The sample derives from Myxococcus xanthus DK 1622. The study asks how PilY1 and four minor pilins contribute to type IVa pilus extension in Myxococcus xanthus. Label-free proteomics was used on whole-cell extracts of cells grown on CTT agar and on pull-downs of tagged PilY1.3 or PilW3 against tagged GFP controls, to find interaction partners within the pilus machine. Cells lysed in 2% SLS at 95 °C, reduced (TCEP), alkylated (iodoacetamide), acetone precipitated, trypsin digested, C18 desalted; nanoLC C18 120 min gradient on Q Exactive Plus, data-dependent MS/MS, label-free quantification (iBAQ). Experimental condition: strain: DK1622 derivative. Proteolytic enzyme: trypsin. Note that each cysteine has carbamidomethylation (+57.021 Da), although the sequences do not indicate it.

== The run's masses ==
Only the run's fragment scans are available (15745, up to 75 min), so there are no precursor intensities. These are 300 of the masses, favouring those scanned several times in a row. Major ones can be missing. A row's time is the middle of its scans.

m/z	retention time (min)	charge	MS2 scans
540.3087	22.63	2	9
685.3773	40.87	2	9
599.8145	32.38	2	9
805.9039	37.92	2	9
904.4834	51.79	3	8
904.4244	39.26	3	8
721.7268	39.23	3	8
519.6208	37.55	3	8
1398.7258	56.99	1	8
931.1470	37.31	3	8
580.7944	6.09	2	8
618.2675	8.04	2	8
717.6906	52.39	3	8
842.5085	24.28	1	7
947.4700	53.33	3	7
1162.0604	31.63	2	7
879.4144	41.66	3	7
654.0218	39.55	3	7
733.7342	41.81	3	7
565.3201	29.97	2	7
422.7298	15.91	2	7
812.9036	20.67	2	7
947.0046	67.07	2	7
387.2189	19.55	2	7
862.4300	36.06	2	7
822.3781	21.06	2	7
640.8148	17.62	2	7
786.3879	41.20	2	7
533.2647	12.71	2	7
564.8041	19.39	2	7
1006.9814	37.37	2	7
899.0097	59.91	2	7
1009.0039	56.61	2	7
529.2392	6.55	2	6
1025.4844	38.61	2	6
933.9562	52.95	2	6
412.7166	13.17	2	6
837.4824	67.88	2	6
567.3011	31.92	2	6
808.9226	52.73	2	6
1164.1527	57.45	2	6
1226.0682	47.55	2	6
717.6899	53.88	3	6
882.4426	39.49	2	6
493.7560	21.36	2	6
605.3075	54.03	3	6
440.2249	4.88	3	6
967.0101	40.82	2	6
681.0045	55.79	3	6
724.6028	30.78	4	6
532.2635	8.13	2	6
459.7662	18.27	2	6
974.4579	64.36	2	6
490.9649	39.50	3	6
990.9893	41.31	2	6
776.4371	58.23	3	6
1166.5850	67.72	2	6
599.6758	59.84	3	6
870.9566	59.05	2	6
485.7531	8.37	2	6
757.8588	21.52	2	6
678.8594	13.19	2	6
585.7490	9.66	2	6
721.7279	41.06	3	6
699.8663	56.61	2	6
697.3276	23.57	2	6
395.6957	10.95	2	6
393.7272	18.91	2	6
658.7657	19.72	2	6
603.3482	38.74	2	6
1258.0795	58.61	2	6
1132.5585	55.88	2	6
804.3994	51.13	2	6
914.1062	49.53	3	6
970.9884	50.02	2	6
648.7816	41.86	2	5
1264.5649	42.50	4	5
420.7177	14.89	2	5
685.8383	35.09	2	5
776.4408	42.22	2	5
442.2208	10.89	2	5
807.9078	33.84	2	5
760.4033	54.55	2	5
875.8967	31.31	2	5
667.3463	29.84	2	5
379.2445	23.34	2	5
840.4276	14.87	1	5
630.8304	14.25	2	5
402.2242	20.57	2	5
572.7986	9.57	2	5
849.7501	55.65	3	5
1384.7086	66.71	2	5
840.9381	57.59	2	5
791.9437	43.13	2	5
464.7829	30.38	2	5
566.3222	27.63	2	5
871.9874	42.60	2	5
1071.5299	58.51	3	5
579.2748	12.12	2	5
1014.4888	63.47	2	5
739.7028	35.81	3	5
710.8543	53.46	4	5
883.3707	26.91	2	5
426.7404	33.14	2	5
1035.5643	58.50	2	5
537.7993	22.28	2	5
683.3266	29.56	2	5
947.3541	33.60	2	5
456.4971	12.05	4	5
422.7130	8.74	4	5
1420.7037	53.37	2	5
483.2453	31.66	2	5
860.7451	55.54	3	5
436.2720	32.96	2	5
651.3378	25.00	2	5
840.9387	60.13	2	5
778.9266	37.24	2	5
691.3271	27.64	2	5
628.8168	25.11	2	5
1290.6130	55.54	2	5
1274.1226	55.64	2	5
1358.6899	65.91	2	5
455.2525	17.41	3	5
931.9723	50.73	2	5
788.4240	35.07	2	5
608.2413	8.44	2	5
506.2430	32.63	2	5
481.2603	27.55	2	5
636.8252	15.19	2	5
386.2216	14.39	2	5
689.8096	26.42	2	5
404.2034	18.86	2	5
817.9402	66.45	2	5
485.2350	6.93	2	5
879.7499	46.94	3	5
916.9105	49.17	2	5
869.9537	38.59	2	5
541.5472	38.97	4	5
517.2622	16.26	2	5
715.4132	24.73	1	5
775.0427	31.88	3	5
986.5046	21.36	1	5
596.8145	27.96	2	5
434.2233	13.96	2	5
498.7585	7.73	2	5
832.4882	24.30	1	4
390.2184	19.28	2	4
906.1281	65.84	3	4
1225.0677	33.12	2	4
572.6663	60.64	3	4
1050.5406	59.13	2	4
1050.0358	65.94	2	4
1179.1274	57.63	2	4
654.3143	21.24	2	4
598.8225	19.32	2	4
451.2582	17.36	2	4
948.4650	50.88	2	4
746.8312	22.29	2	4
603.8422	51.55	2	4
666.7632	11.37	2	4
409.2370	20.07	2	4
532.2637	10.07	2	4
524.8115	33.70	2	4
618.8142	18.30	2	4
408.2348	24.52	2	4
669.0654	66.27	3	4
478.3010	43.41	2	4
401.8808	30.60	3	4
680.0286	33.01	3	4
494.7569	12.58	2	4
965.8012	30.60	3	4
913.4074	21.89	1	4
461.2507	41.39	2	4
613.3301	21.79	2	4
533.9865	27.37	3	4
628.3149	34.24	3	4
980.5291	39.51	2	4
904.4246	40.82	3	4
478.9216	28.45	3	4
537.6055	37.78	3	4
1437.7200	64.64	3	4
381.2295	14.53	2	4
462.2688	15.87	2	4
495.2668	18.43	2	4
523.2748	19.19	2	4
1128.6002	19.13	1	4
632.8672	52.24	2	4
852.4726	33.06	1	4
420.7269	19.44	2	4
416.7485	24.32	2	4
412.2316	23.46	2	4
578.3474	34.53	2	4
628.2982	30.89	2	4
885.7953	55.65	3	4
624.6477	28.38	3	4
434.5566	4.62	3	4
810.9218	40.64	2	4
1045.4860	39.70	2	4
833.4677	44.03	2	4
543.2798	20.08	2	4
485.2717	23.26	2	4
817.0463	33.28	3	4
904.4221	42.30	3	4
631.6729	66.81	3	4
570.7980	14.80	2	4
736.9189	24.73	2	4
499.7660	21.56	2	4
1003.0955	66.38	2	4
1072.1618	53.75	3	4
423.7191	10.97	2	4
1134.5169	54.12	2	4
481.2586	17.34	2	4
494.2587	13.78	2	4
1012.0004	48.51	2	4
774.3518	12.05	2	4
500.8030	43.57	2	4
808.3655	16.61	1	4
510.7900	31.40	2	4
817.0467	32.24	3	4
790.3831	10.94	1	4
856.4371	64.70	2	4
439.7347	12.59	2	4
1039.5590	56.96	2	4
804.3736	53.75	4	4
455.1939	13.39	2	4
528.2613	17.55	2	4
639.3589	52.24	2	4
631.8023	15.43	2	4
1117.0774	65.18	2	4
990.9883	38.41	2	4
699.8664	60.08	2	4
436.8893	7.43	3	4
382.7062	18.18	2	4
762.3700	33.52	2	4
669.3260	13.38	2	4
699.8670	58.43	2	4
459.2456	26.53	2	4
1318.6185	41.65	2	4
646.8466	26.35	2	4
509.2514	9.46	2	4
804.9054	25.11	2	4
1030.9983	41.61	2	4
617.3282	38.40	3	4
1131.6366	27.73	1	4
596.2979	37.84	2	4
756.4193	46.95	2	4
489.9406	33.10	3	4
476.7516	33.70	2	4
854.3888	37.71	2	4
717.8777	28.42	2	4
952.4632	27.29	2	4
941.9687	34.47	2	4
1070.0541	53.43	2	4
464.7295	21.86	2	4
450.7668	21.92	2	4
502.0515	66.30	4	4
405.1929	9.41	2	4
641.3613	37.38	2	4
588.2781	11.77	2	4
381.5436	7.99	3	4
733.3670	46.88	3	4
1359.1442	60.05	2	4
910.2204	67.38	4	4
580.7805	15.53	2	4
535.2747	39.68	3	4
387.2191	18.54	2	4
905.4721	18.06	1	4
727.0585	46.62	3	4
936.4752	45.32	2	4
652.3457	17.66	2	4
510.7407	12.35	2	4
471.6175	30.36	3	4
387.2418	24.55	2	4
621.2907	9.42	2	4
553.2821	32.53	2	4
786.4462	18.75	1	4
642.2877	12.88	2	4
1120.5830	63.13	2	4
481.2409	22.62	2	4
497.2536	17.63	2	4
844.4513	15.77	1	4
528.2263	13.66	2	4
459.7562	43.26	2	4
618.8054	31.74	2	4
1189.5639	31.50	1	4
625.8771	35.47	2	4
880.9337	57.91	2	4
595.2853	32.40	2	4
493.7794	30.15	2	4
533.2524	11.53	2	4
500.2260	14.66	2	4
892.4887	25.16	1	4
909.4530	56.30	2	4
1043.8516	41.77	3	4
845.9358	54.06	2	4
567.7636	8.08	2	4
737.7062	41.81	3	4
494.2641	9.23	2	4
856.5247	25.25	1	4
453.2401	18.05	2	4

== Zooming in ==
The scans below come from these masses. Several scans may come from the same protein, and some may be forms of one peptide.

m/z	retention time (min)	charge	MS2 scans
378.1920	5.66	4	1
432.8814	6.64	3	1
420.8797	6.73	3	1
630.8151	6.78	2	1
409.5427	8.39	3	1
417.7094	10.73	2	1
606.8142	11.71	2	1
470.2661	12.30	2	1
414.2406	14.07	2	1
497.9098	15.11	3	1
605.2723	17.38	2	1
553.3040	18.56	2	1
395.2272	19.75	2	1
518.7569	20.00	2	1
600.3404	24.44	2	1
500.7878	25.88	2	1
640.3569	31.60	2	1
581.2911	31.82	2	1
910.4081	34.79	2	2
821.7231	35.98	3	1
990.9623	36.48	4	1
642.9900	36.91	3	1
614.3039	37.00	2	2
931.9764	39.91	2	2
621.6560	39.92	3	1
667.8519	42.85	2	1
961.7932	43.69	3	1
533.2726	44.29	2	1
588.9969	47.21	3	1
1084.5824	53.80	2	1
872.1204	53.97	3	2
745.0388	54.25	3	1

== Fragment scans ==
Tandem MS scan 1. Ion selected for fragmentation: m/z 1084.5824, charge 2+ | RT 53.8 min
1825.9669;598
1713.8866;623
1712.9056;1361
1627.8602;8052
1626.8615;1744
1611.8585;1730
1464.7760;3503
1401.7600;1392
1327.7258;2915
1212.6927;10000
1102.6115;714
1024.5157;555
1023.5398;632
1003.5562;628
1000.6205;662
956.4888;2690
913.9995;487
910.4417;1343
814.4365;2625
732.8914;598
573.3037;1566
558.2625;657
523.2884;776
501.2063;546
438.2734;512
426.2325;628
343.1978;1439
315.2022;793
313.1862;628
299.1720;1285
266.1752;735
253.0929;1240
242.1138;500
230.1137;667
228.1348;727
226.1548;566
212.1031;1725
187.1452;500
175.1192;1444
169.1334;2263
Candidate: GTAILTFHDPDIVTATVQLR
Probability correct: 90%
Competing matches: none found
Fragment ions: y1 at 175.1192, y9 at 1000.6205, y11 at 1212.6927, y12 at 1327.7258, y13 at 1464.7760, y13++ at 732.8914, y14 at 1611.8585, y15 at 1712.9056, y16 at 1825.9669, b3 at 230.1137, b4 at 343.1978, b9 at 956.4888, b3-H2O at 212.1031, b5-H2O at 438.2734, a4 at 315.2022, VQ internal at 228.1348, HD internal at 253.0929, TFHD internal at 501.2063

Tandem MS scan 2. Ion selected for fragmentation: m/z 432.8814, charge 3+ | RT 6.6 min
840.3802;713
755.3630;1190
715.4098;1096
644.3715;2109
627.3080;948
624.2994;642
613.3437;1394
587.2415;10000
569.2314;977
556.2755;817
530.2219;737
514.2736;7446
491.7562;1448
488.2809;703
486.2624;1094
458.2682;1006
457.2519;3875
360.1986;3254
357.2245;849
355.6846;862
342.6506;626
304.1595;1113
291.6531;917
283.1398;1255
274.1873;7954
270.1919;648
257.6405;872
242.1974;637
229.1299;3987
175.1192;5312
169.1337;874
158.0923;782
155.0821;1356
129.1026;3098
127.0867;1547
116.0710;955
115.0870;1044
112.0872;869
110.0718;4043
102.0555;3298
Candidate: DREEGPVGPGQR
Probability correct: 99%
Competing matches: none found
Fragment ions: y1 at 175.1192, y3 at 360.1986, y4 at 457.2519, y4++ at 229.1299, y5 at 514.2736, y5++ at 257.6405, y6 at 613.3437, b4 at 530.2219, b5 at 587.2415, b6++ at 342.6506, b8 at 840.3802, y1-NH3 at 158.0923, b5-H2O at 569.2314, GP-CO internal at 127.0867, GP internal at 155.0821, PGQ internal at 283.1398, imm(E) at 102.0555, imm(R-NH3) at 112.0872

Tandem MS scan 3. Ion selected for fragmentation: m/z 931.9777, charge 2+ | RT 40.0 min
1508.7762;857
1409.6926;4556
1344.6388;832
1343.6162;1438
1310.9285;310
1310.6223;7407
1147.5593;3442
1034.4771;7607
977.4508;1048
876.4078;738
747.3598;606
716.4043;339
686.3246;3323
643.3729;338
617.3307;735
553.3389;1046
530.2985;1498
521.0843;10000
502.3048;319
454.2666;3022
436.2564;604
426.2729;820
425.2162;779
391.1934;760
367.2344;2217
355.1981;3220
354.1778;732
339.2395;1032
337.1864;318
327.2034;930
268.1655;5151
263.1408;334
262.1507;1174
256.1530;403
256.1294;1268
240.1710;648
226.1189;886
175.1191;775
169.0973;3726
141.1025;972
Candidate: VSPAVVYIGTEQEVESR
Probability correct: 99%
Competing matches: none found
Fragment ions: y1 at 175.1191, y2 at 262.1507, y3 at 391.1934, y6 at 747.3598, y7 at 876.4078, y8 at 977.4508, y9 at 1034.4771, y10 at 1147.5593, y11 at 1310.6223, y12 at 1409.6926, b4 at 355.1981, b5 at 454.2666, b6 at 553.3389, b7 at 716.4043, b2-H2O at 169.0973, b4-H2O at 337.1864, b5-H2O at 436.2564, a4 at 327.2034, a5 at 426.2729, SPA internal at 256.1294, VY internal at 263.1408, PAV internal at 268.1655, PAVV internal at 367.2344, PAVVY internal at 530.2985

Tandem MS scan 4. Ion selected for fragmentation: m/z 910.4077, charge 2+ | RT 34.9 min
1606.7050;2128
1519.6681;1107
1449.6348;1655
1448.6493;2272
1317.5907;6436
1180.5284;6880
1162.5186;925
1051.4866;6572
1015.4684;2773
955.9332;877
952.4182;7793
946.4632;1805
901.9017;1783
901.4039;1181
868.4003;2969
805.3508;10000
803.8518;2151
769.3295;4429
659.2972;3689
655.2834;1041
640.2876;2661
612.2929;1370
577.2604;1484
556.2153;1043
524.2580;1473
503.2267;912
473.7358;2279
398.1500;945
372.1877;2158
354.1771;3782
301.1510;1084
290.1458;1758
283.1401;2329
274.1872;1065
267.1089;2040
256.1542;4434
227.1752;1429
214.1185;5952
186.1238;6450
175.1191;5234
Candidate: NVSAMHEVFPMGTEDR
Probability correct: 99%
Competing matches: none found
Fragment ions: y1 at 175.1191, y2 at 290.1458, y5 at 577.2604, y7 at 805.3508, y8 at 952.4182, y9 at 1051.4866, y10 at 1180.5284, y11 at 1317.5907, y11++ at 659.2972, y13 at 1519.6681, y14 at 1606.7050, y14++ at 803.8518, b2 at 214.1185, b3 at 301.1510, b4 at 372.1877, b5 at 503.2267, b6 at 640.2876, b7 at 769.3295, b8 at 868.4003, b9 at 1015.4684, y10-H2O at 1162.5186, b3-H2O at 283.1401, b4-H2O at 354.1771, a2 at 186.1238, a6 at 612.2929, parent-H2O++ at 901.4039, parent-NH3++ at 901.9017, HE internal at 267.1089, MHE internal at 398.1500

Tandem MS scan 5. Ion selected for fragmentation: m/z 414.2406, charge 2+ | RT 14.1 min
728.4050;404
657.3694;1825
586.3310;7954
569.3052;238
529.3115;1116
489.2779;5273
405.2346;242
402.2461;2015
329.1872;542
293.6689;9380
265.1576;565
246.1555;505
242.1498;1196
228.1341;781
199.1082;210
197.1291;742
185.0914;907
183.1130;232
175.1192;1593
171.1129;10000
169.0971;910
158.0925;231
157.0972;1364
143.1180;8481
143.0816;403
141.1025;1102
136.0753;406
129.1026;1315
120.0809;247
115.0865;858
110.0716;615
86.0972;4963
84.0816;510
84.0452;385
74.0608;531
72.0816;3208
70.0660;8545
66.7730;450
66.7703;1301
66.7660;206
Candidate: GLAPSGVAR
Probability correct: 99%
Competing matches: none found
Fragment ions: y1 at 175.1192, y2 at 246.1555, y4 at 402.2461, y5 at 489.2779, y6 at 586.3310, y6++ at 293.6689, y7 at 657.3694, y7++ at 329.1872, b2 at 171.1129, b3 at 242.1498, y1-NH3 at 158.0925, y6-NH3 at 569.3052, a2 at 143.1180, parent-H2O++ at 405.2346, GV-CO internal at 129.1026, AP-CO internal at 141.1025, GV internal at 157.0972, AP internal at 169.0971, PS internal at 185.0914, GVA internal at 228.1341, imm(P) at 70.0660, imm(V) at 72.0816, imm(L/I) at 86.0972

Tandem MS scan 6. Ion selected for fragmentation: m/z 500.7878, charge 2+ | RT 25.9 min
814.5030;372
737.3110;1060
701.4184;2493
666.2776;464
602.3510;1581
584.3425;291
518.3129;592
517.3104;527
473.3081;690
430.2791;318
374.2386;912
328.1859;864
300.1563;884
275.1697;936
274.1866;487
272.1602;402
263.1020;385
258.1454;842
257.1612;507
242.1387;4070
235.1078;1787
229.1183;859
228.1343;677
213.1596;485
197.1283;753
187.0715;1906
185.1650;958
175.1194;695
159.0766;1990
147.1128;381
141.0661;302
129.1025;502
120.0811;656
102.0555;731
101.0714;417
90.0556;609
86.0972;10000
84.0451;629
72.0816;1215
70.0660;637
Candidate: DAIVEVVQK
Probability correct: 99%
Competing matches: none found
Fragment ions: y1 at 147.1128, y2 at 275.1697, y3 at 374.2386, y4 at 473.3081, y5 at 602.3510, y6 at 701.4184, y7 at 814.5030, b2 at 187.0715, b3 at 300.1563, y1-H2O at 129.1025, y2-H2O at 257.1612, y2-NH3 at 258.1454, y5-H2O at 584.3425, a2 at 159.0766, a3 at 272.1602, IV-CO internal at 185.1650, IV internal at 213.1596, VQ internal at 228.1343, VE internal at 229.1183, VEV internal at 328.1859, imm(V) at 72.0816, imm(E-H2O) at 84.0451, imm(L/I) at 86.0972, imm(Q) at 101.0714, imm(E) at 102.0555

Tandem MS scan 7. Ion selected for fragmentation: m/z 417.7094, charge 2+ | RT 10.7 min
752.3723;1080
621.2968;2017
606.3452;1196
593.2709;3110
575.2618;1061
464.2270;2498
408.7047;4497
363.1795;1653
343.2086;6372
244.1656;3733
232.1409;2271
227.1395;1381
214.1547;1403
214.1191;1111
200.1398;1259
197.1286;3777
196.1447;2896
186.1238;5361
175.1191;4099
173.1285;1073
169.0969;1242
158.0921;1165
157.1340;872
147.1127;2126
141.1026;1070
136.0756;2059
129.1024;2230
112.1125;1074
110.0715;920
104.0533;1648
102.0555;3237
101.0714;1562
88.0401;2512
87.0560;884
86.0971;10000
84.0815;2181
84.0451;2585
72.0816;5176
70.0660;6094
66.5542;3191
Candidate: QLETMGR
Probability correct: 99%
Competing matches: none found
Fragment ions: y1 at 175.1191, y2 at 232.1409, y3 at 363.1795, y4 at 464.2270, y5 at 593.2709, y1-NH3 at 158.0921, y5-H2O at 575.2618, a1 at 101.0714, a2 at 214.1547, parent-H2O++ at 408.7047, imm(E-H2O) at 84.0451, imm(L/I) at 86.0971, imm(E) at 102.0555, imm(M) at 104.0533

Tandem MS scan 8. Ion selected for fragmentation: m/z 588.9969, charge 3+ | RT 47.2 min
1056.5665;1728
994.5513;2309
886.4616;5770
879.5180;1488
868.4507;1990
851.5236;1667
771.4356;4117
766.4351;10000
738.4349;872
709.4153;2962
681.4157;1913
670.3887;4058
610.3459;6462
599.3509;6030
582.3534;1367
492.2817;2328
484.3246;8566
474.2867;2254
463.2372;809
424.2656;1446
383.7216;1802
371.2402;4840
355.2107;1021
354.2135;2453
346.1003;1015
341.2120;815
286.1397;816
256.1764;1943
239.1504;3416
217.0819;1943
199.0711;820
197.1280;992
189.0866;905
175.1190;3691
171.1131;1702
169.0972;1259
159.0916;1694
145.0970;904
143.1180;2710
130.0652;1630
Candidate: VRPAWVGIDTADLPVR
Probability correct: 99%
Competing matches: none found
Fragment ions: y1 at 175.1190, y3 at 371.2402, y4 at 484.3246, y5 at 599.3509, y6 at 670.3887, y7 at 771.4356, y8 at 886.4616, y10 at 1056.5665, b2 at 256.1764, b4 at 424.2656, b5 at 610.3459, b6 at 709.4153, b6++ at 355.2107, b7 at 766.4351, b7++ at 383.7216, b8 at 879.5180, b9 at 994.5513, y3-NH3 at 354.2135, y8-H2O at 868.4507, b2-NH3 at 239.1504, a5 at 582.3534, a6 at 681.4157, a8 at 851.5236, GI-CO internal at 143.1180, PA internal at 169.0972, GI internal at 171.1131, DT-CO internal at 189.0866, PV internal at 197.1280, DT-H2O internal at 199.0711, DT internal at 217.0819, GID internal at 286.1397, imm(W) at 159.0916

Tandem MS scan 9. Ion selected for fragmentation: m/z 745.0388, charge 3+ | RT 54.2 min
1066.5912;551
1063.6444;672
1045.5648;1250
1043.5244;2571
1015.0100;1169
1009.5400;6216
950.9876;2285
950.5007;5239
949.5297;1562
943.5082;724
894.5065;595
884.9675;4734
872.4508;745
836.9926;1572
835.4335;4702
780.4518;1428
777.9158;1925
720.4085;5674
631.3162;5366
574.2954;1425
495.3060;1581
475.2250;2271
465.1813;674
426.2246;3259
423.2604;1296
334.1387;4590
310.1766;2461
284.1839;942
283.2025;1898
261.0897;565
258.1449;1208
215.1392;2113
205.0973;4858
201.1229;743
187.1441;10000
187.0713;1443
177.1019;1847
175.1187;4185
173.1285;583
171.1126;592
Candidate: FGEMVDDLRGGLAQLGVGAGDR
Probability correct: 99%
Competing matches: none found
Fragment ions: y1 at 175.1187, y5 at 475.2250, y6 at 574.2954, y7 at 631.3162, y9 at 872.4508, y10 at 943.5082, y15++ at 720.4085, y16++ at 777.9158, y17++ at 835.4335, y18++ at 884.9675, y19++ at 950.5007, y20++ at 1015.0100, y21++ at 1043.5244, b2 at 205.0973, b3 at 334.1387, b4 at 465.1813, a2 at 177.1019, GL internal at 171.1126, GE internal at 187.0713, EM internal at 261.0897

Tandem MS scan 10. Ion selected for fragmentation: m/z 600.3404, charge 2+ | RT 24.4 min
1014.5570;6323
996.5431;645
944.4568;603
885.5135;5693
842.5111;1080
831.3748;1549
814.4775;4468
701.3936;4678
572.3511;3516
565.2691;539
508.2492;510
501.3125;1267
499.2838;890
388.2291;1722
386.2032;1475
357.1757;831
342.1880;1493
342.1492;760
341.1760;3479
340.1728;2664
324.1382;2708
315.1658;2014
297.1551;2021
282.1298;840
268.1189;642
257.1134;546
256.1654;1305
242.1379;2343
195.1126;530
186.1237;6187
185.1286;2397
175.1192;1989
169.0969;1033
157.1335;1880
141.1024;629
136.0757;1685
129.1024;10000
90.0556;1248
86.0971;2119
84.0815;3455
Candidate: GKEALEALGGVR
Probability correct: 99%
Competing matches: none found
Fragment ions: y1 at 175.1192, y4 at 388.2291, y5 at 501.3125, y6 at 572.3511, y7 at 701.3936, y8 at 814.4775, y9 at 885.5135, y10 at 1014.5570, b2 at 186.1237, b3 at 315.1658, b4 at 386.2032, b5 at 499.2838, y10-H2O at 996.5431, b2-NH3 at 169.0969, b3-H2O at 297.1551, AL-CO internal at 157.1335, AL internal at 185.1286, imm(K-NH3) at 84.0815, imm(L/I) at 86.0971

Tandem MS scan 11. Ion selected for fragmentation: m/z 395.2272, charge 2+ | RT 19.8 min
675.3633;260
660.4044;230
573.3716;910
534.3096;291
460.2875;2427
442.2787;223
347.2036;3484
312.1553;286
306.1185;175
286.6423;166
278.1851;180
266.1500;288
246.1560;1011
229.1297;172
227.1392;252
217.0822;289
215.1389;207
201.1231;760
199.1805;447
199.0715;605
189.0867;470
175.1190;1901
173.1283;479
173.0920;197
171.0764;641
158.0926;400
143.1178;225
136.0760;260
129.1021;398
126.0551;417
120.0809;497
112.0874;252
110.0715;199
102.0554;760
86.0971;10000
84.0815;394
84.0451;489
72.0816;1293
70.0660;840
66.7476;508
Candidate: ESLLTAR
Probability correct: 99%
Competing matches: none found
Fragment ions: y1 at 175.1190, y2 at 246.1560, y3 at 347.2036, y4 at 460.2875, y5 at 573.3716, y6 at 660.4044, b2 at 217.0822, y1-NH3 at 158.0926, y2-NH3 at 229.1297, y4-H2O at 442.2787, y5-H2O++ at 278.1851, b2-H2O at 199.0715, b3-H2O at 312.1553, a1 at 102.0554, a2 at 189.0867, TA internal at 173.0920, SL-CO internal at 173.1283, SL internal at 201.1231, LT internal at 215.1389, imm(E-H2O) at 84.0451, imm(L/I) at 86.0971, imm(R-NH3) at 112.0874

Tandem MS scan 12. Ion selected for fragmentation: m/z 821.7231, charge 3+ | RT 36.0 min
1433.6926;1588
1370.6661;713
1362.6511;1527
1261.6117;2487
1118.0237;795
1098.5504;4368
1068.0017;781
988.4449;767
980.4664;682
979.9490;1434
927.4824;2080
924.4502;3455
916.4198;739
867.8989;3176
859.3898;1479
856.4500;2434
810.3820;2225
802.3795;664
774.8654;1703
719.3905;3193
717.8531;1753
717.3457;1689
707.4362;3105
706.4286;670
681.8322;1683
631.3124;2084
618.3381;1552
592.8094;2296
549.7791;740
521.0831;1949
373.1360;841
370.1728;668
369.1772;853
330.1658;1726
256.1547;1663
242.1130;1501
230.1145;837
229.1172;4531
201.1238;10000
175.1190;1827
Candidate: DITGTQLDADATYGNAHTGMLAAR
Probability correct: 99%
Competing matches: none found
Fragment ions: y1 at 175.1190, y6 at 618.3381, y7 at 719.3905, y8 at 856.4500, y9 at 927.4824, y11 at 1098.5504, y11++ at 549.7791, y12 at 1261.6117, y12++ at 631.3124, y13 at 1362.6511, y13++ at 681.8322, y14 at 1433.6926, y14++ at 717.3457, y15++ at 774.8654, y16++ at 810.3820, y17++ at 867.8989, y18++ at 924.4502, y22++ at 1118.0237, b2 at 229.1172, b3 at 330.1658, y17-NH3++ at 859.3898, y19-NH3++ at 979.9490, b4-H2O at 369.1772, a2 at 201.1238, TQ internal at 230.1145, DADA internal at 373.1360, y14++ 13C at 717.8531

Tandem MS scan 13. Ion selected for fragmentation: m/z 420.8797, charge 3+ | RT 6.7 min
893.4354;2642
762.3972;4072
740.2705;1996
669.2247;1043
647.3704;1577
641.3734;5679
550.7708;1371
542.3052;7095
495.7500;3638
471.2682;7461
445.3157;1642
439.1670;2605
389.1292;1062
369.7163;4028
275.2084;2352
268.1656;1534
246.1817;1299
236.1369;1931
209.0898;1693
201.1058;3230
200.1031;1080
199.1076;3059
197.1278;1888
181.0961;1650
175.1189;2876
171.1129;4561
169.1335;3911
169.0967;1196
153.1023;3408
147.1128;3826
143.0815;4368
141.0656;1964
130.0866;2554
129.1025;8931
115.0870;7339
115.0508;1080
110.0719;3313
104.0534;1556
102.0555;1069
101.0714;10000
Candidate: AAQPMDSDAVKK
Probability correct: 99%
Competing matches: none found
Fragment ions: y1 at 147.1128, y2 at 275.2084, y4 at 445.3157, y6 at 647.3704, y7 at 762.3972, y8 at 893.4354, y9++ at 495.7500, b2 at 143.0815, y1-H2O at 129.1025, y1-NH3 at 130.0866, y10-H2O++ at 550.7708, a2 at 115.0870, DSDA internal at 389.1292, imm(Q) at 101.0714, imm(M) at 104.0534

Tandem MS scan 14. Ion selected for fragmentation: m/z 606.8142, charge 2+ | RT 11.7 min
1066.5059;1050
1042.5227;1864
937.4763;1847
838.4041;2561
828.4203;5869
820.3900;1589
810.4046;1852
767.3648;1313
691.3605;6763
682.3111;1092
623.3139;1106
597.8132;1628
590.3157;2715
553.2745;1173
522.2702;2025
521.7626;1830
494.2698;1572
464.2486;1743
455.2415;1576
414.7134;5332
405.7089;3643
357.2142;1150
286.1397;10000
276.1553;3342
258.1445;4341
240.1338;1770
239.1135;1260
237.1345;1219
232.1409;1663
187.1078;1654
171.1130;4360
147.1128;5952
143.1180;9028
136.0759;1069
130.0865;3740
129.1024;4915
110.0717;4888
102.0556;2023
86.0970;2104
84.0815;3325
Candidate: GIDVHTGSAVEK
Probability correct: 99%
Competing matches: none found
Fragment ions: y1 at 147.1128, y2 at 276.1553, y6 at 590.3157, y7 at 691.3605, y8 at 828.4203, y8++ at 414.7134, y9++ at 464.2486, y10 at 1042.5227, y10++ at 521.7626, b2 at 171.1130, b3 at 286.1397, b5 at 522.2702, b6 at 623.3139, b8 at 767.3648, b9 at 838.4041, b10 at 937.4763, b11 at 1066.5059, y1-H2O at 129.1024, y1-NH3 at 130.0865, y3-H2O at 357.2142, y8-H2O at 810.4046, y8-H2O++ at 405.7089, y9-H2O++ at 455.2415, b9-H2O at 820.3900, a2 at 143.1180, a3 at 258.1445, a5 at 494.2698, parent-H2O++ at 597.8132, VH internal at 237.1345, HT internal at 239.1135, imm(K-NH3) at 84.0815, imm(L/I) at 86.0970, imm(E) at 102.0556, imm(H) at 110.0717

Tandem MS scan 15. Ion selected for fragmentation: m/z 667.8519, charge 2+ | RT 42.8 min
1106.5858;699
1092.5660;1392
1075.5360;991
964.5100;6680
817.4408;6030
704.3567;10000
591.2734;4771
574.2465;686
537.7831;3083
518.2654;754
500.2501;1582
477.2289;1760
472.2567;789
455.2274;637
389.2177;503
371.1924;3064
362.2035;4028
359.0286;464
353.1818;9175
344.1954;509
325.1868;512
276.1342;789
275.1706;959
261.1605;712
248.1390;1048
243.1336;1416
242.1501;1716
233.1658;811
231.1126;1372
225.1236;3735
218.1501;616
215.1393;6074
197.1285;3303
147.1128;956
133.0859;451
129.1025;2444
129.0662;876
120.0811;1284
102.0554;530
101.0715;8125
Candidate: ELQFILNDSGAK
Probability correct: 99%
Competing matches: none found
Fragment ions: y1 at 147.1128, y2 at 218.1501, y3 at 275.1706, y4 at 362.2035, y5 at 477.2289, y6 at 591.2734, y7 at 704.3567, y8 at 817.4408, y9 at 964.5100, y10 at 1092.5660, b2 at 243.1336, b3 at 371.1924, b4 at 518.2654, y1-H2O at 129.1025, y4-H2O at 344.1954, y6-NH3 at 574.2465, y10-NH3 at 1075.5360, y10-H2O++ at 537.7831, b2-H2O at 225.1236, b3-H2O at 353.1818, b4-H2O at 500.2501, a1 at 102.0554, a2 at 215.1393, GA internal at 129.0662, FI-CO internal at 233.1658, LQ internal at 242.1501, QF-CO internal at 248.1390, FI internal at 261.1605, QF internal at 276.1342, LQF internal at 389.2177, imm(Q) at 101.0715, imm(F) at 120.0811

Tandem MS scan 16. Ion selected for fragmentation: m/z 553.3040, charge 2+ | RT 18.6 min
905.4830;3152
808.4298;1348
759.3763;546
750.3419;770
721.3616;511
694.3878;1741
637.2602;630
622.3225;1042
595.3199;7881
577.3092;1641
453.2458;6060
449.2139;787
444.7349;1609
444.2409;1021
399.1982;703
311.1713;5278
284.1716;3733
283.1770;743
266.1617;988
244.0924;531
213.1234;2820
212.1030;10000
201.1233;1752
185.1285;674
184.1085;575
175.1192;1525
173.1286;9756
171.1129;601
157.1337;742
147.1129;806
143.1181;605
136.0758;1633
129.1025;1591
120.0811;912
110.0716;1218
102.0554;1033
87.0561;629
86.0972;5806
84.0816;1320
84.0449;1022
Candidate: SLPNVPVDHK
Probability correct: 99%
Competing matches: none found
Fragment ions: y1 at 147.1129, y2 at 284.1716, y3 at 399.1982, y5 at 595.3199, y6 at 694.3878, y7 at 808.4298, y8 at 905.4830, y8++ at 453.2458, b2 at 201.1233, y1-H2O at 129.1025, y2-H2O at 266.1617, y5-H2O at 577.3092, y8-H2O++ at 444.2409, y8-NH3++ at 444.7349, a2 at 173.1286, PN-CO internal at 184.1085, PN internal at 212.1030, PNV internal at 311.1713, PVDH internal at 449.2139, PNVPVD internal at 622.3225, imm(K-NH3) at 84.0816, imm(L/I) at 86.0972, imm(N) at 87.0561, imm(H) at 110.0716

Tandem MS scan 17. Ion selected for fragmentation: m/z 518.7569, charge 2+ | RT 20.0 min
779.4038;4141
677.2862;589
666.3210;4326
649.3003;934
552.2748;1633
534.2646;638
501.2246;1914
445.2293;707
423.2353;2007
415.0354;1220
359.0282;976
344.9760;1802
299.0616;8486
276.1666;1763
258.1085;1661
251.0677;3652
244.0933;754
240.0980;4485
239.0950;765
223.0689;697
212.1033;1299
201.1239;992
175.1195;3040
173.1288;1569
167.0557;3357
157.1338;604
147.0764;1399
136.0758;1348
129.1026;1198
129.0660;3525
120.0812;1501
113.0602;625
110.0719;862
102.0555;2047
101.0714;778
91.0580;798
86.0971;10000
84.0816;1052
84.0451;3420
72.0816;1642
Candidate: EQLNEFTR
Probability correct: 99%
Competing matches: none found
Fragment ions: y1 at 175.1195, y2 at 276.1666, y3 at 423.2353, y4 at 552.2748, y5 at 666.3210, y6 at 779.4038, b2 at 258.1085, y4-H2O at 534.2646, y5-NH3 at 649.3003, y7-H2O++ at 445.2293, b2-H2O at 240.0980, a1 at 102.0555, NE internal at 244.0933, imm(E-H2O) at 84.0451, imm(L/I) at 86.0971, imm(Q) at 101.0714, imm(F) at 120.0812

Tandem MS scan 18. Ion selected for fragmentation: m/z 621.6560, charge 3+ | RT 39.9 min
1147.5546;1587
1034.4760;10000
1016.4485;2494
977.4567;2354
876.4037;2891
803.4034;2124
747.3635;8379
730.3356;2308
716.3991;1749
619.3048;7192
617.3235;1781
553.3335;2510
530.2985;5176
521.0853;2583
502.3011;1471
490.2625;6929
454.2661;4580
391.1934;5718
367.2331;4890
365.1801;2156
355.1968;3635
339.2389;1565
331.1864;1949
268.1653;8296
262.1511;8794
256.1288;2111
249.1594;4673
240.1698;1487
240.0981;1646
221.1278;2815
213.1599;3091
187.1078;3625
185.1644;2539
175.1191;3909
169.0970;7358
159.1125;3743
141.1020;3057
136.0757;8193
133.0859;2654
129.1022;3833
Same neutral mass as scan 3, in a different charge state and at about the same time. Shared peaks include that scan's y1, y2, y3, y6, y7, y8, y9 and y10.
Candidate: VSPAVVYIGTEQEVESR
Probability correct: 99%
Competing matches: none found
Fragment ions: y1 at 175.1191, y2 at 262.1511, y3 at 391.1934, y4 at 490.2625, y5 at 619.3048, y6 at 747.3635, y7 at 876.4037, y8 at 977.4567, y9 at 1034.4760, y10 at 1147.5546, b2 at 187.1078, b4 at 355.1968, b5 at 454.2661, b6 at 553.3335, b7 at 716.3991, y6-NH3 at 730.3356, y6-H2O++ at 365.1801, b2-H2O at 169.0970, a2 at 159.1125, SPA internal at 256.1288, PAV internal at 268.1653, PAVV internal at 367.2331, PAVVY internal at 530.2985, imm(Y) at 136.0757

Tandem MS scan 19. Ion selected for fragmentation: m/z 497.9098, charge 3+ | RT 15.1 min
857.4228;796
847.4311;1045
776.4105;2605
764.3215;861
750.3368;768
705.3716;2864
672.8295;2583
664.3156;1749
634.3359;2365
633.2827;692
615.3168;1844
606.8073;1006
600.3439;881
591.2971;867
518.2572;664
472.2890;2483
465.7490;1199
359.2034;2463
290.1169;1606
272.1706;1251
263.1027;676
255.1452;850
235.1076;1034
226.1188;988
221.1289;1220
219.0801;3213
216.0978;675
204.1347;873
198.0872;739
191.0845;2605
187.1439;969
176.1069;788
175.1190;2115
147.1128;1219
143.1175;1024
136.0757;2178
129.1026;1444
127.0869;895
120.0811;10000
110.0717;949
Candidate: FDDRTEQQLSPR
Probability correct: 99%
Competing matches: none found
Fragment ions: y1 at 175.1190, y2 at 272.1706, y3 at 359.2034, y4 at 472.2890, y5 at 600.3439, y10++ at 615.3168, y11++ at 672.8295, b2 at 263.1027, b6 at 764.3215, y2-NH3 at 255.1452, y10-NH3++ at 606.8073, y11-NH3++ at 664.3156, a2 at 235.1076, imm(F) at 120.0811

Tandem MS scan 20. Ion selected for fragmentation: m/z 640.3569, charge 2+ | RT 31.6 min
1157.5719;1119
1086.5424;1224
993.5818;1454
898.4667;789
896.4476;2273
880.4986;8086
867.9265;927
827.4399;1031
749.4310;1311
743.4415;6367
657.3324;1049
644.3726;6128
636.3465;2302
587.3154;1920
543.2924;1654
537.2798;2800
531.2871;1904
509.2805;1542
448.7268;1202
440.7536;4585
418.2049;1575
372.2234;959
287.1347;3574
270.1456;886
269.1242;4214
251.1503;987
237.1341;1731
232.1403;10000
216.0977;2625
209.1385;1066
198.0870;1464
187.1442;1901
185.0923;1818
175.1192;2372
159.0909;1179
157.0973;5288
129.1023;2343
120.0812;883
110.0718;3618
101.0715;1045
Candidate: GASAIHVILADGR
Probability correct: 99%
Competing matches: none found
Fragment ions: y1 at 175.1192, y2 at 232.1403, y4 at 418.2049, y5 at 531.2871, y6 at 644.3726, y7 at 743.4415, y7++ at 372.2234, y8 at 880.4986, y8++ at 440.7536, y9 at 993.5818, b3 at 216.0977, b4 at 287.1347, b6 at 537.2798, b7 at 636.3465, b8 at 749.4310, b3-H2O at 198.0870, b4-H2O at 269.1242, a2 at 101.0715, a6 at 509.2805, HV-CO internal at 209.1385, HV internal at 237.1341, IH internal at 251.1503, imm(H) at 110.0718

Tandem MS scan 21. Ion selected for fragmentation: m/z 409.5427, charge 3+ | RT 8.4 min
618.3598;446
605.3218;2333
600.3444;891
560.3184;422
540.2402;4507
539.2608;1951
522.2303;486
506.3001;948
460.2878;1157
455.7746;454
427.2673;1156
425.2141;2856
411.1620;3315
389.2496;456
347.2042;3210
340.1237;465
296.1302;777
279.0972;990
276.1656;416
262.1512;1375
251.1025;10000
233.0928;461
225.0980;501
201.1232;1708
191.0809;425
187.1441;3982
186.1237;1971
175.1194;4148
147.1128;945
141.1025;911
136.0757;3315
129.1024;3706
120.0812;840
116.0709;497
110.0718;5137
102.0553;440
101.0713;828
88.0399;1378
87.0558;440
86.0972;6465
Candidate: HSDAPTGTIATR
Probability correct: 99%
Competing matches: none found
Fragment ions: y1 at 175.1194, y2 at 276.1656, y3 at 347.2042, y4 at 460.2878, y6 at 618.3598, b2 at 225.0980, b3 at 340.1237, b4 at 411.1620, y6-H2O at 600.3444, b6-H2O++ at 296.1302, imm(L/I) at 86.0972, imm(D) at 88.0399, imm(H) at 110.0718

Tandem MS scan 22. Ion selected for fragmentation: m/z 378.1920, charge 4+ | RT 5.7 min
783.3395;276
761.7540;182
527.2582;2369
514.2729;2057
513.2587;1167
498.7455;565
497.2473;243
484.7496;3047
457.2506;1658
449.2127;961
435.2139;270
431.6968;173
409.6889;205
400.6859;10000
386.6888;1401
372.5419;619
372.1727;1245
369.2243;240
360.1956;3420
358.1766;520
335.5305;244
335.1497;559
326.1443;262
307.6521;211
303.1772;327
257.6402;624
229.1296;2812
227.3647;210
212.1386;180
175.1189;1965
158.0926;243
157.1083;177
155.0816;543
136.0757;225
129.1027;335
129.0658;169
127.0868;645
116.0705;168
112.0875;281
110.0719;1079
Compared with scan 2, this peptide measures about 213.12 Da heavier. Recurring here: that scan's y1, y3, y4, y4++, y5 and y5++. Moved by the same mass, divided by the ion's charge: scan 2's b6++ to 449.2127 (b8++ here).
Candidate: GRDREEGPVGPGQR
Probability correct: 99%
Competing matches: none found
Fragment ions: y1 at 175.1189, y2 at 303.1772, y3 at 360.1956, y4 at 457.2506, y4++ at 229.1296, y5 at 514.2729, y5++ at 257.6402, y10++ at 513.2587, b5++ at 307.6521, b6++ at 372.1727, b7++ at 400.6859, b8++ at 449.2127, b9++ at 498.7455, b10++ at 527.2582, y1-H2O at 157.1083, y1-NH3 at 158.0926, y5-NH3 at 497.2473, b7-NH3 at 783.3395, GP-CO internal at 127.0868, GP internal at 155.0816, imm(R-NH3) at 112.0875

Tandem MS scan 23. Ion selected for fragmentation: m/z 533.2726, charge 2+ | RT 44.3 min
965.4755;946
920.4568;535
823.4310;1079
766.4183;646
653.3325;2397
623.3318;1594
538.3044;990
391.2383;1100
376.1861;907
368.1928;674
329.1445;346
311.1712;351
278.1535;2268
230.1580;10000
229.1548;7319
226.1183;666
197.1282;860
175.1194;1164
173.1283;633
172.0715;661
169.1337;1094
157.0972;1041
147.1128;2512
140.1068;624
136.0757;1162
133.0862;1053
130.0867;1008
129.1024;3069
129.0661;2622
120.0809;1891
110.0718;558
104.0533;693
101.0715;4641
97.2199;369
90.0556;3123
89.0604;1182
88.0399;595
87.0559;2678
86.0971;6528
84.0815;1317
Candidate: GANGIDFLMK
Probability correct: 99%
Competing matches: none found
Fragment ions: y1 at 147.1128, y2 at 278.1535, y3 at 391.2383, y4 at 538.3044, y5 at 653.3325, y6 at 766.4183, y7 at 823.4310, b2 at 129.0661, y1-H2O at 129.1024, y1-NH3 at 130.0867, y8-NH3 at 920.4568, a2 at 101.0715, IDF internal at 376.1861, imm(K-NH3) at 84.0815, imm(L/I) at 86.0971, imm(N) at 87.0559, imm(D) at 88.0399, imm(M) at 104.0533, imm(F) at 120.0809

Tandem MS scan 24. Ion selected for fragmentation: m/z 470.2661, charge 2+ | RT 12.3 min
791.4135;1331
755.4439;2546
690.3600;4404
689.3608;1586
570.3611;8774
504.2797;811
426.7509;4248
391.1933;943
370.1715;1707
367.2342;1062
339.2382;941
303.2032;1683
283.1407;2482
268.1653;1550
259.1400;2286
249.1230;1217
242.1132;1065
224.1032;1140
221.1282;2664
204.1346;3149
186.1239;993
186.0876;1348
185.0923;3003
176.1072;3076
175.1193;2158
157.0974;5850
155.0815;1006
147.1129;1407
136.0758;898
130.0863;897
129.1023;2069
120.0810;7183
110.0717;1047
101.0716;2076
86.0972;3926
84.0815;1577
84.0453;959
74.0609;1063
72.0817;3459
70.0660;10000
Candidate: SPGQPGLVGK
Probability correct: 99%
Competing matches: none found
Fragment ions: y1 at 147.1129, y2 at 204.1346, y3 at 303.2032, y6 at 570.3611, y8 at 755.4439, y9++ at 426.7509, b2 at 185.0923, b3 at 242.1132, b4 at 370.1715, y1-H2O at 129.1023, y1-NH3 at 130.0863, y2-H2O at 186.1239, b3-H2O at 224.1032, a2 at 157.0974, PG internal at 155.0815, GQ internal at 186.0876, PGL internal at 268.1653, PGQ internal at 283.1407, PGLV internal at 367.2342, imm(P) at 70.0660, imm(V) at 72.0817, imm(Q-NH3) at 84.0453, imm(K-NH3) at 84.0815, imm(L/I) at 86.0972, imm(Q) at 101.0716

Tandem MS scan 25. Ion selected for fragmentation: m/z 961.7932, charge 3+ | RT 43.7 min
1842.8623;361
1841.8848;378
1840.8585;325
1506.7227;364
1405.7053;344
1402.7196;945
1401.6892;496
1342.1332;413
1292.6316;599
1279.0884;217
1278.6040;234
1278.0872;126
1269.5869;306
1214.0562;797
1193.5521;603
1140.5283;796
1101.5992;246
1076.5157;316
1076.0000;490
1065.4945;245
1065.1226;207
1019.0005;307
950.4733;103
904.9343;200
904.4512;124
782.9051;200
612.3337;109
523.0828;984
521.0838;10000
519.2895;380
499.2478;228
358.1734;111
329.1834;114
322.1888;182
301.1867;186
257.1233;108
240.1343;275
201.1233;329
Candidate: VTGAQFEDDLNERPMGGYAVVDVSASR
Probability correct: 90%
Competing matches: none found
Fragment ions: y5 at 519.2895, y15++ at 782.9051, y17++ at 904.4512, y21++ at 1140.5283, y22++ at 1214.0562, y23++ at 1278.0872, y25++ at 1342.1332, b2 at 201.1233, b4 at 329.1834, b20++ at 1076.0000, y23-NH3++ at 1269.5869, b3-H2O at 240.1343, a4 at 301.1867
Apparently also in the isolation window: SGASLTLVQDESQANVFR [z=2] - y2 at 322.1888, y8 at 950.4733, y9 at 1065.4945, y10 at 1193.5521, y11 at 1292.6316, y12 at 1405.7053

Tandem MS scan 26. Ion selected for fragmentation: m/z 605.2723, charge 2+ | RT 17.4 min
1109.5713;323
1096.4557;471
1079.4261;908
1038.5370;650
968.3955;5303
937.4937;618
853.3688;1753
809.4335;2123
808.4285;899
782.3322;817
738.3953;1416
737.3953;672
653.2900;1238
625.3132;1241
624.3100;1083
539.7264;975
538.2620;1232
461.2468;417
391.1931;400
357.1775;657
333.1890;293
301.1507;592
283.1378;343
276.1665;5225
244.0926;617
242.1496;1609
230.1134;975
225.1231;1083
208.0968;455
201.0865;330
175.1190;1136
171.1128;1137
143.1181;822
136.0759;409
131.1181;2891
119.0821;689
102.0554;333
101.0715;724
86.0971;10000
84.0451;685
Candidate: IQDAEDFDTR
Probability correct: 99%
Competing matches: none found
Fragment ions: y1 at 175.1190, y2 at 276.1665, y3 at 391.1931, y4 at 538.2620, y5 at 653.2900, y6 at 782.3322, y7 at 853.3688, y8 at 968.3955, y9 at 1096.4557, b2 at 242.1496, b3 at 357.1775, y9-NH3 at 1079.4261, y9-H2O++ at 539.7264, b2-NH3 at 225.1231, AE internal at 201.0865, QD internal at 244.0926, imm(E-H2O) at 84.0451, imm(L/I) at 86.0971, imm(Q) at 101.0715, imm(E) at 102.0554

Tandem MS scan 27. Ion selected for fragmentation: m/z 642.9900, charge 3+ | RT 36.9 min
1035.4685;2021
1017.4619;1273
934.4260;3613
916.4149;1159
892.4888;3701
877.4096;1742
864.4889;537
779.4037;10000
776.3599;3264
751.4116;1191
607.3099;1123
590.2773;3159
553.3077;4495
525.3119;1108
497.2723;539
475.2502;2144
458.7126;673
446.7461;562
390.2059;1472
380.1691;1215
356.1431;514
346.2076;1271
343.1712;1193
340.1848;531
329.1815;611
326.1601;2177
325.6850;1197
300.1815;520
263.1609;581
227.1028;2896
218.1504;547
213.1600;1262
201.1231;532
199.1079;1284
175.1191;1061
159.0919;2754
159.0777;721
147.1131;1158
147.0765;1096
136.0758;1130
Candidate: GERPLPELTGTWDEQAK
Probability correct: 99%
Competing matches: none found
Fragment ions: y1 at 147.1131, y2 at 218.1504, y3 at 346.2076, y4 at 475.2502, y5 at 590.2773, y6 at 776.3599, y7 at 877.4096, y8 at 934.4260, y9 at 1035.4685, b3 at 343.1712, b5 at 553.3077, b6++ at 325.6850, b7 at 779.4037, b7++ at 390.2059, b8 at 892.4888, b8++ at 446.7461, b9++ at 497.2723, y2-NH3 at 201.1231, y3-NH3 at 329.1815, y6-NH3++ at 380.1691, y8-H2O at 916.4149, y8-H2O++ at 458.7126, y9-H2O at 1017.4619, a2 at 159.0777, a5 at 525.3119, a7 at 751.4116, a8 at 864.4889, PE-CO internal at 199.1079, PE internal at 227.1028, LPE internal at 340.1848, imm(W) at 159.0919

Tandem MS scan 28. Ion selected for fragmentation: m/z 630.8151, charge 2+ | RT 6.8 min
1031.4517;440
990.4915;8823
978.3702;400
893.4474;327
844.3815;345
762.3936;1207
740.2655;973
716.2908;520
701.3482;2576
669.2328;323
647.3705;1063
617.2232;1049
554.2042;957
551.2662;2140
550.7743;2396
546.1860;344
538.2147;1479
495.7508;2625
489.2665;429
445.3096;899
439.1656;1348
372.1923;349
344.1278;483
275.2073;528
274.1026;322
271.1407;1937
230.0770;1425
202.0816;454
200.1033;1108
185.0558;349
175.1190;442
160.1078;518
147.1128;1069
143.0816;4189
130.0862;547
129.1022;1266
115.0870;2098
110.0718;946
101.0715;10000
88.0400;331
The same neutral mass as scan 13, at another charge and at about the same time. The peaks in common include that scan's b2, y1, y2, y4, y6, y7, y8 and y9++.
Candidate: AAQPMDSDAVKK
Probability correct: 99%
Competing matches: none found
Fragment ions: y1 at 147.1128, y2 at 275.2073, y4 at 445.3096, y6 at 647.3705, y7 at 762.3936, y8 at 893.4474, y9 at 990.4915, y9++ at 495.7508, b2 at 143.0816, b3 at 271.1407, y1-H2O at 129.1022, y1-NH3 at 130.0862, y10-H2O++ at 550.7743, y10-NH3++ at 551.2662, a2 at 115.0870, AQ internal at 200.1033, SDA internal at 274.1026, PMD internal at 344.1278, PMDSD internal at 546.1860, PMDSDA internal at 617.2232, imm(D) at 88.0400, imm(Q) at 101.0715

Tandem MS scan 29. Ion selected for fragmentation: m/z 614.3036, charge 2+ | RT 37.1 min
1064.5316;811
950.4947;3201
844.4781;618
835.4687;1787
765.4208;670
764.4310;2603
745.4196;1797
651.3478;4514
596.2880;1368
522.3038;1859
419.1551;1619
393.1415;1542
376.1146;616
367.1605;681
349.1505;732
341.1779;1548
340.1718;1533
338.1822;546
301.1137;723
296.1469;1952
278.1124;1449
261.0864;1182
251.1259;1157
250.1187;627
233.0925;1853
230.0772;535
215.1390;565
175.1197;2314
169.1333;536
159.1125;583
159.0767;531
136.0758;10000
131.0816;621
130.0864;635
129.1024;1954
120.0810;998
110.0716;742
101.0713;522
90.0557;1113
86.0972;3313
Candidate: YNDAIEALYR
Probability correct: 99%
Competing matches: none found
Fragment ions: y1 at 175.1197, y2 at 338.1822, y4 at 522.3038, y5 at 651.3478, y6 at 764.4310, y7 at 835.4687, y8 at 950.4947, y9 at 1064.5316, b2 at 278.1124, b3 at 393.1415, b2-NH3 at 261.0864, b3-NH3 at 376.1146, a2 at 250.1187, ND internal at 230.0772, NDA internal at 301.1137, imm(L/I) at 86.0972, imm(Y) at 136.0758

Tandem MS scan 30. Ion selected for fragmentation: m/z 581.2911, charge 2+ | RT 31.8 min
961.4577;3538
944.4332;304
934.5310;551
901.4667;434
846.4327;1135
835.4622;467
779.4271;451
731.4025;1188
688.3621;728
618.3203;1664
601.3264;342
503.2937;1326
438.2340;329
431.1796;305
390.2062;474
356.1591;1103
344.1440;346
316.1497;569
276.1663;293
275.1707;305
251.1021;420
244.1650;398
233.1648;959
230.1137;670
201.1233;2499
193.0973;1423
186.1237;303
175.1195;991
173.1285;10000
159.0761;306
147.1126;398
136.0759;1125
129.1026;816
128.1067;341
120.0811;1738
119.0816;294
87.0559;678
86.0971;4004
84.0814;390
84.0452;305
Candidate: SLDDLDLNTR
Probability correct: 99%
Competing matches: none found
Fragment ions: y1 at 175.1195, y2 at 276.1663, y3 at 390.2062, y4 at 503.2937, y5 at 618.3203, y6 at 731.4025, y7 at 846.4327, y8 at 961.4577, b2 at 201.1233, b3 at 316.1497, b4 at 431.1796, y8-NH3 at 944.4332, a2 at 173.1285, LDD internal at 344.1440, imm(L/I) at 86.0971, imm(N) at 87.0559

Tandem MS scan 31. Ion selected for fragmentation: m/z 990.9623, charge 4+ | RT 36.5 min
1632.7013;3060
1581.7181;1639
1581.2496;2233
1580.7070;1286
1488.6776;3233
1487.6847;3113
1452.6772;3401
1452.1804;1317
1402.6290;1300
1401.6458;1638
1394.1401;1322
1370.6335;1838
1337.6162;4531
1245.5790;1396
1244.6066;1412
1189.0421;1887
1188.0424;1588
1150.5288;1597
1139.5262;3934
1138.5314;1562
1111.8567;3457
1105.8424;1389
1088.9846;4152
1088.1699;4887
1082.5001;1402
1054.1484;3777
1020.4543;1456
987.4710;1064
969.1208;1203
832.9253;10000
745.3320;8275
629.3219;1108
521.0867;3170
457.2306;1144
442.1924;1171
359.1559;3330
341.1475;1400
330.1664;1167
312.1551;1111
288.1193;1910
Candidate: VEIDTAATGEATQGEIVVHGHNVMMGYYNKPEENEK
Probability correct: 90%
Competing matches: none found
Fragment ions: y6 at 745.3320, y9 at 1150.5288, y11 at 1370.6335, y13 at 1632.7013, y17++ at 1020.4543, y18++ at 1088.9846, y19++ at 1138.5314, y20++ at 1188.0424, y21++ at 1244.6066, y23++ at 1337.6162, y24++ at 1401.6458, y25++ at 1452.1804, y28++ at 1580.7070, y28+++ at 1054.1484, b4 at 457.2306, b6 at 629.3219, b10 at 987.4710, b28++ at 1487.6847, DTA internal at 288.1193, IDT-H2O internal at 312.1551, IDT internal at 330.1664, DTAA internal at 359.1559, y25++ 13C at 1452.6772

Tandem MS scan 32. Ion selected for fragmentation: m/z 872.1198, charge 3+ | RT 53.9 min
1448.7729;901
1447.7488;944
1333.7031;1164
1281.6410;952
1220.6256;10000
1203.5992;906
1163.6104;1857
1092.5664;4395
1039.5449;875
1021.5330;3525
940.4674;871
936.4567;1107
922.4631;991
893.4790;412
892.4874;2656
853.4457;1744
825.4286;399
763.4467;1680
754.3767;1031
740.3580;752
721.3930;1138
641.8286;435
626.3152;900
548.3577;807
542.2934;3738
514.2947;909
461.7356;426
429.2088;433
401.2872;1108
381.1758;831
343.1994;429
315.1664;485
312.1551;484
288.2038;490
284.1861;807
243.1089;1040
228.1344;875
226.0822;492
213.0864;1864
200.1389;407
Candidate: ADKGGLPDVSVQNIGAAEENTFLLR
Probability correct: 99%
Competing matches: none found
Fragment ions: y2 at 288.2038, y3 at 401.2872, y4 at 548.3577, y6 at 763.4467, y7 at 892.4874, y8 at 1021.5330, y9 at 1092.5664, y10 at 1163.6104, y11 at 1220.6256, y12 at 1333.7031, y13 at 1447.7488, b3 at 315.1664, b5 at 429.2088, b6 at 542.2934, b8 at 754.3767, b9 at 853.4457, b10 at 940.4674, b11 at 1039.5449, b13 at 1281.6410, y11-NH3 at 1203.5992, b10-H2O at 922.4631, b10-H2O++ at 461.7356, a6 at 514.2947, VQ-CO internal at 200.1389, PD internal at 213.0864, VQ internal at 228.1344, QN internal at 243.1089, PDV internal at 312.1551, PDVSVQ internal at 626.3152

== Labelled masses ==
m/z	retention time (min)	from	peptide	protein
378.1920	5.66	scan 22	GRDREEGPVGPGQR	DEAD/DEAH box helicase (Q1D2V0)
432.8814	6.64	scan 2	DREEGPVGPGQR	DEAD/DEAH box helicase (Q1D2V0)
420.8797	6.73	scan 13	AAQPMDSDAVKK	secF
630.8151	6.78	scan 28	AAQPMDSDAVKK	secF
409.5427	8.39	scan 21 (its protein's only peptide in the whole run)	HSDAPTGTIATR	Di-haem cytochrome-c peroxidase (Q1CW97) (rests on one peptide)
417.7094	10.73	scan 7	QLETMGR	DEAD/DEAH box helicase (Q1D2V0)
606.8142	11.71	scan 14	GIDVHTGSAVEK	lpdA
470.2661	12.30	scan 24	SPGQPGLVGK	TonB dependent receptor (Q1CXP0)
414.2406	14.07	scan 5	GLAPSGVAR	TonB dependent receptor (Q1CXP0)
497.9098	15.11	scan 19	FDDRTEQQLSPR	TonB dependent receptor (Q1CXP0)
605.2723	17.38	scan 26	IQDAEDFDTR	Peptidase, S1C (Protease Do) subfamily (Q1D419)
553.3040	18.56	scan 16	SLPNVPVDHK	lpdA
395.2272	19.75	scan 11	ESLLTAR	Peptidase, S1C (Protease Do) subfamily (Q1D419)
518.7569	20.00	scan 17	EQLNEFTR	Long-chain-fatty-acid--CoA ligase (Q1D9B8)
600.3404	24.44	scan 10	GKEALEALGGVR	secF
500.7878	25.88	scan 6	DAIVEVVQK	Peptidase, S1C (Protease Do) subfamily (Q1D419)
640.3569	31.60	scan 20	GASAIHVILADGR	Peptidase, S1C (Protease Do) subfamily (Q1D419)
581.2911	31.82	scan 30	SLDDLDLNTR	DEAD/DEAH box helicase (Q1D2V0)
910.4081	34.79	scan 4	NVSAMHEVFPMGTEDR	Long-chain-fatty-acid--CoA ligase (Q1D9B8)
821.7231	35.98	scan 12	DITGTQLDADATYGNAHTGMLAAR	TonB dependent receptor (Q1CXP0)
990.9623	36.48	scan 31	VEIDTAATGEATQGEIVVHGHNVMMGYYNKPEENEK	Long-chain-fatty-acid--CoA ligase (Q1D9B8)
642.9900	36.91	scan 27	GERPLPELTGTWDEQAK	DEAD/DEAH box helicase (Q1D2V0)
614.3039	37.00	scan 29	YNDAIEALYR	Long-chain-fatty-acid--CoA ligase (Q1D9B8)
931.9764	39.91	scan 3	VSPAVVYIGTEQEVESR	Peptidase, S1C (Protease Do) subfamily (Q1D419)
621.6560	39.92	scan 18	VSPAVVYIGTEQEVESR	Peptidase, S1C (Protease Do) subfamily (Q1D419)
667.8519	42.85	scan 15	ELQFILNDSGAK	Long-chain-fatty-acid--CoA ligase (Q1D9B8)
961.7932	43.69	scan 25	VTGAQFEDDLNERPMGGYAVVDVSASR	TonB dependent receptor (Q1CXP0)
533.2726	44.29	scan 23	GANGIDFLMK	lpdA
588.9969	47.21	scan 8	VRPAWVGIDTADLPVR	Peptidase, S1C (Protease Do) subfamily (Q1D419)
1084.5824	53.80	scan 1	GTAILTFHDPDIVTATVQLR	TonB dependent receptor (Q1CXP0)
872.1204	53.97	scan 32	ADKGGLPDVSVQNIGAAEENTFLLR	secF
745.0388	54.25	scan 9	FGEMVDDLRGGLAQLGVGAGDR	Long-chain-fatty-acid--CoA ligase (Q1D9B8)

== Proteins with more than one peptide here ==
- Scans 1, 5, 12, 19, 24 and 25: 6 peptides of TonB dependent receptor (MXAN_6716, Q1CXP0). These scans cover residues 172-180, 237-260, 501-512, 650-659 and 669-715 of its 761 residues.
- Scans 2, 7, 22, 27 and 30: 5 peptides of DEAD/DEAH box helicase (MXAN_4864, Q1D2V0). These scans cover residues 55-68, 106-115 and 300-323 of its 626 residues.
- Scans 3, 6, 8, 11, 18, 20 and 26: 6 peptides of Peptidase, S1C (Protease Do) subfamily (MXAN_4433, Q1D419). These scans cover residues 30-55, 103-115, 253-268, 311-320 and 412-418 of its 448 residues.
- Scans 4, 9, 15, 17, 29 and 31: 6 peptides of Long-chain-fatty-acid--CoA ligase (MXAN_2536, Q1D9B8). These scans cover residues 42-63, 99-110, 197-212, 395-430, 538-545 and 585-594 of its 604 residues.
- Scans 10, 13, 28 and 32: 3 peptides of Protein-export membrane protein SecF (secF, Q1D3B7). These scans cover residues 68-92, 107-118 and 133-144 of its 392 residues.
- Scans 14, 16 and 23: 3 peptides of Dihydrolipoyl dehydrogenase (lpdA, Q1D4M9). These scans cover residues 95-104, 150-159 and 229-240 of its 465 residues.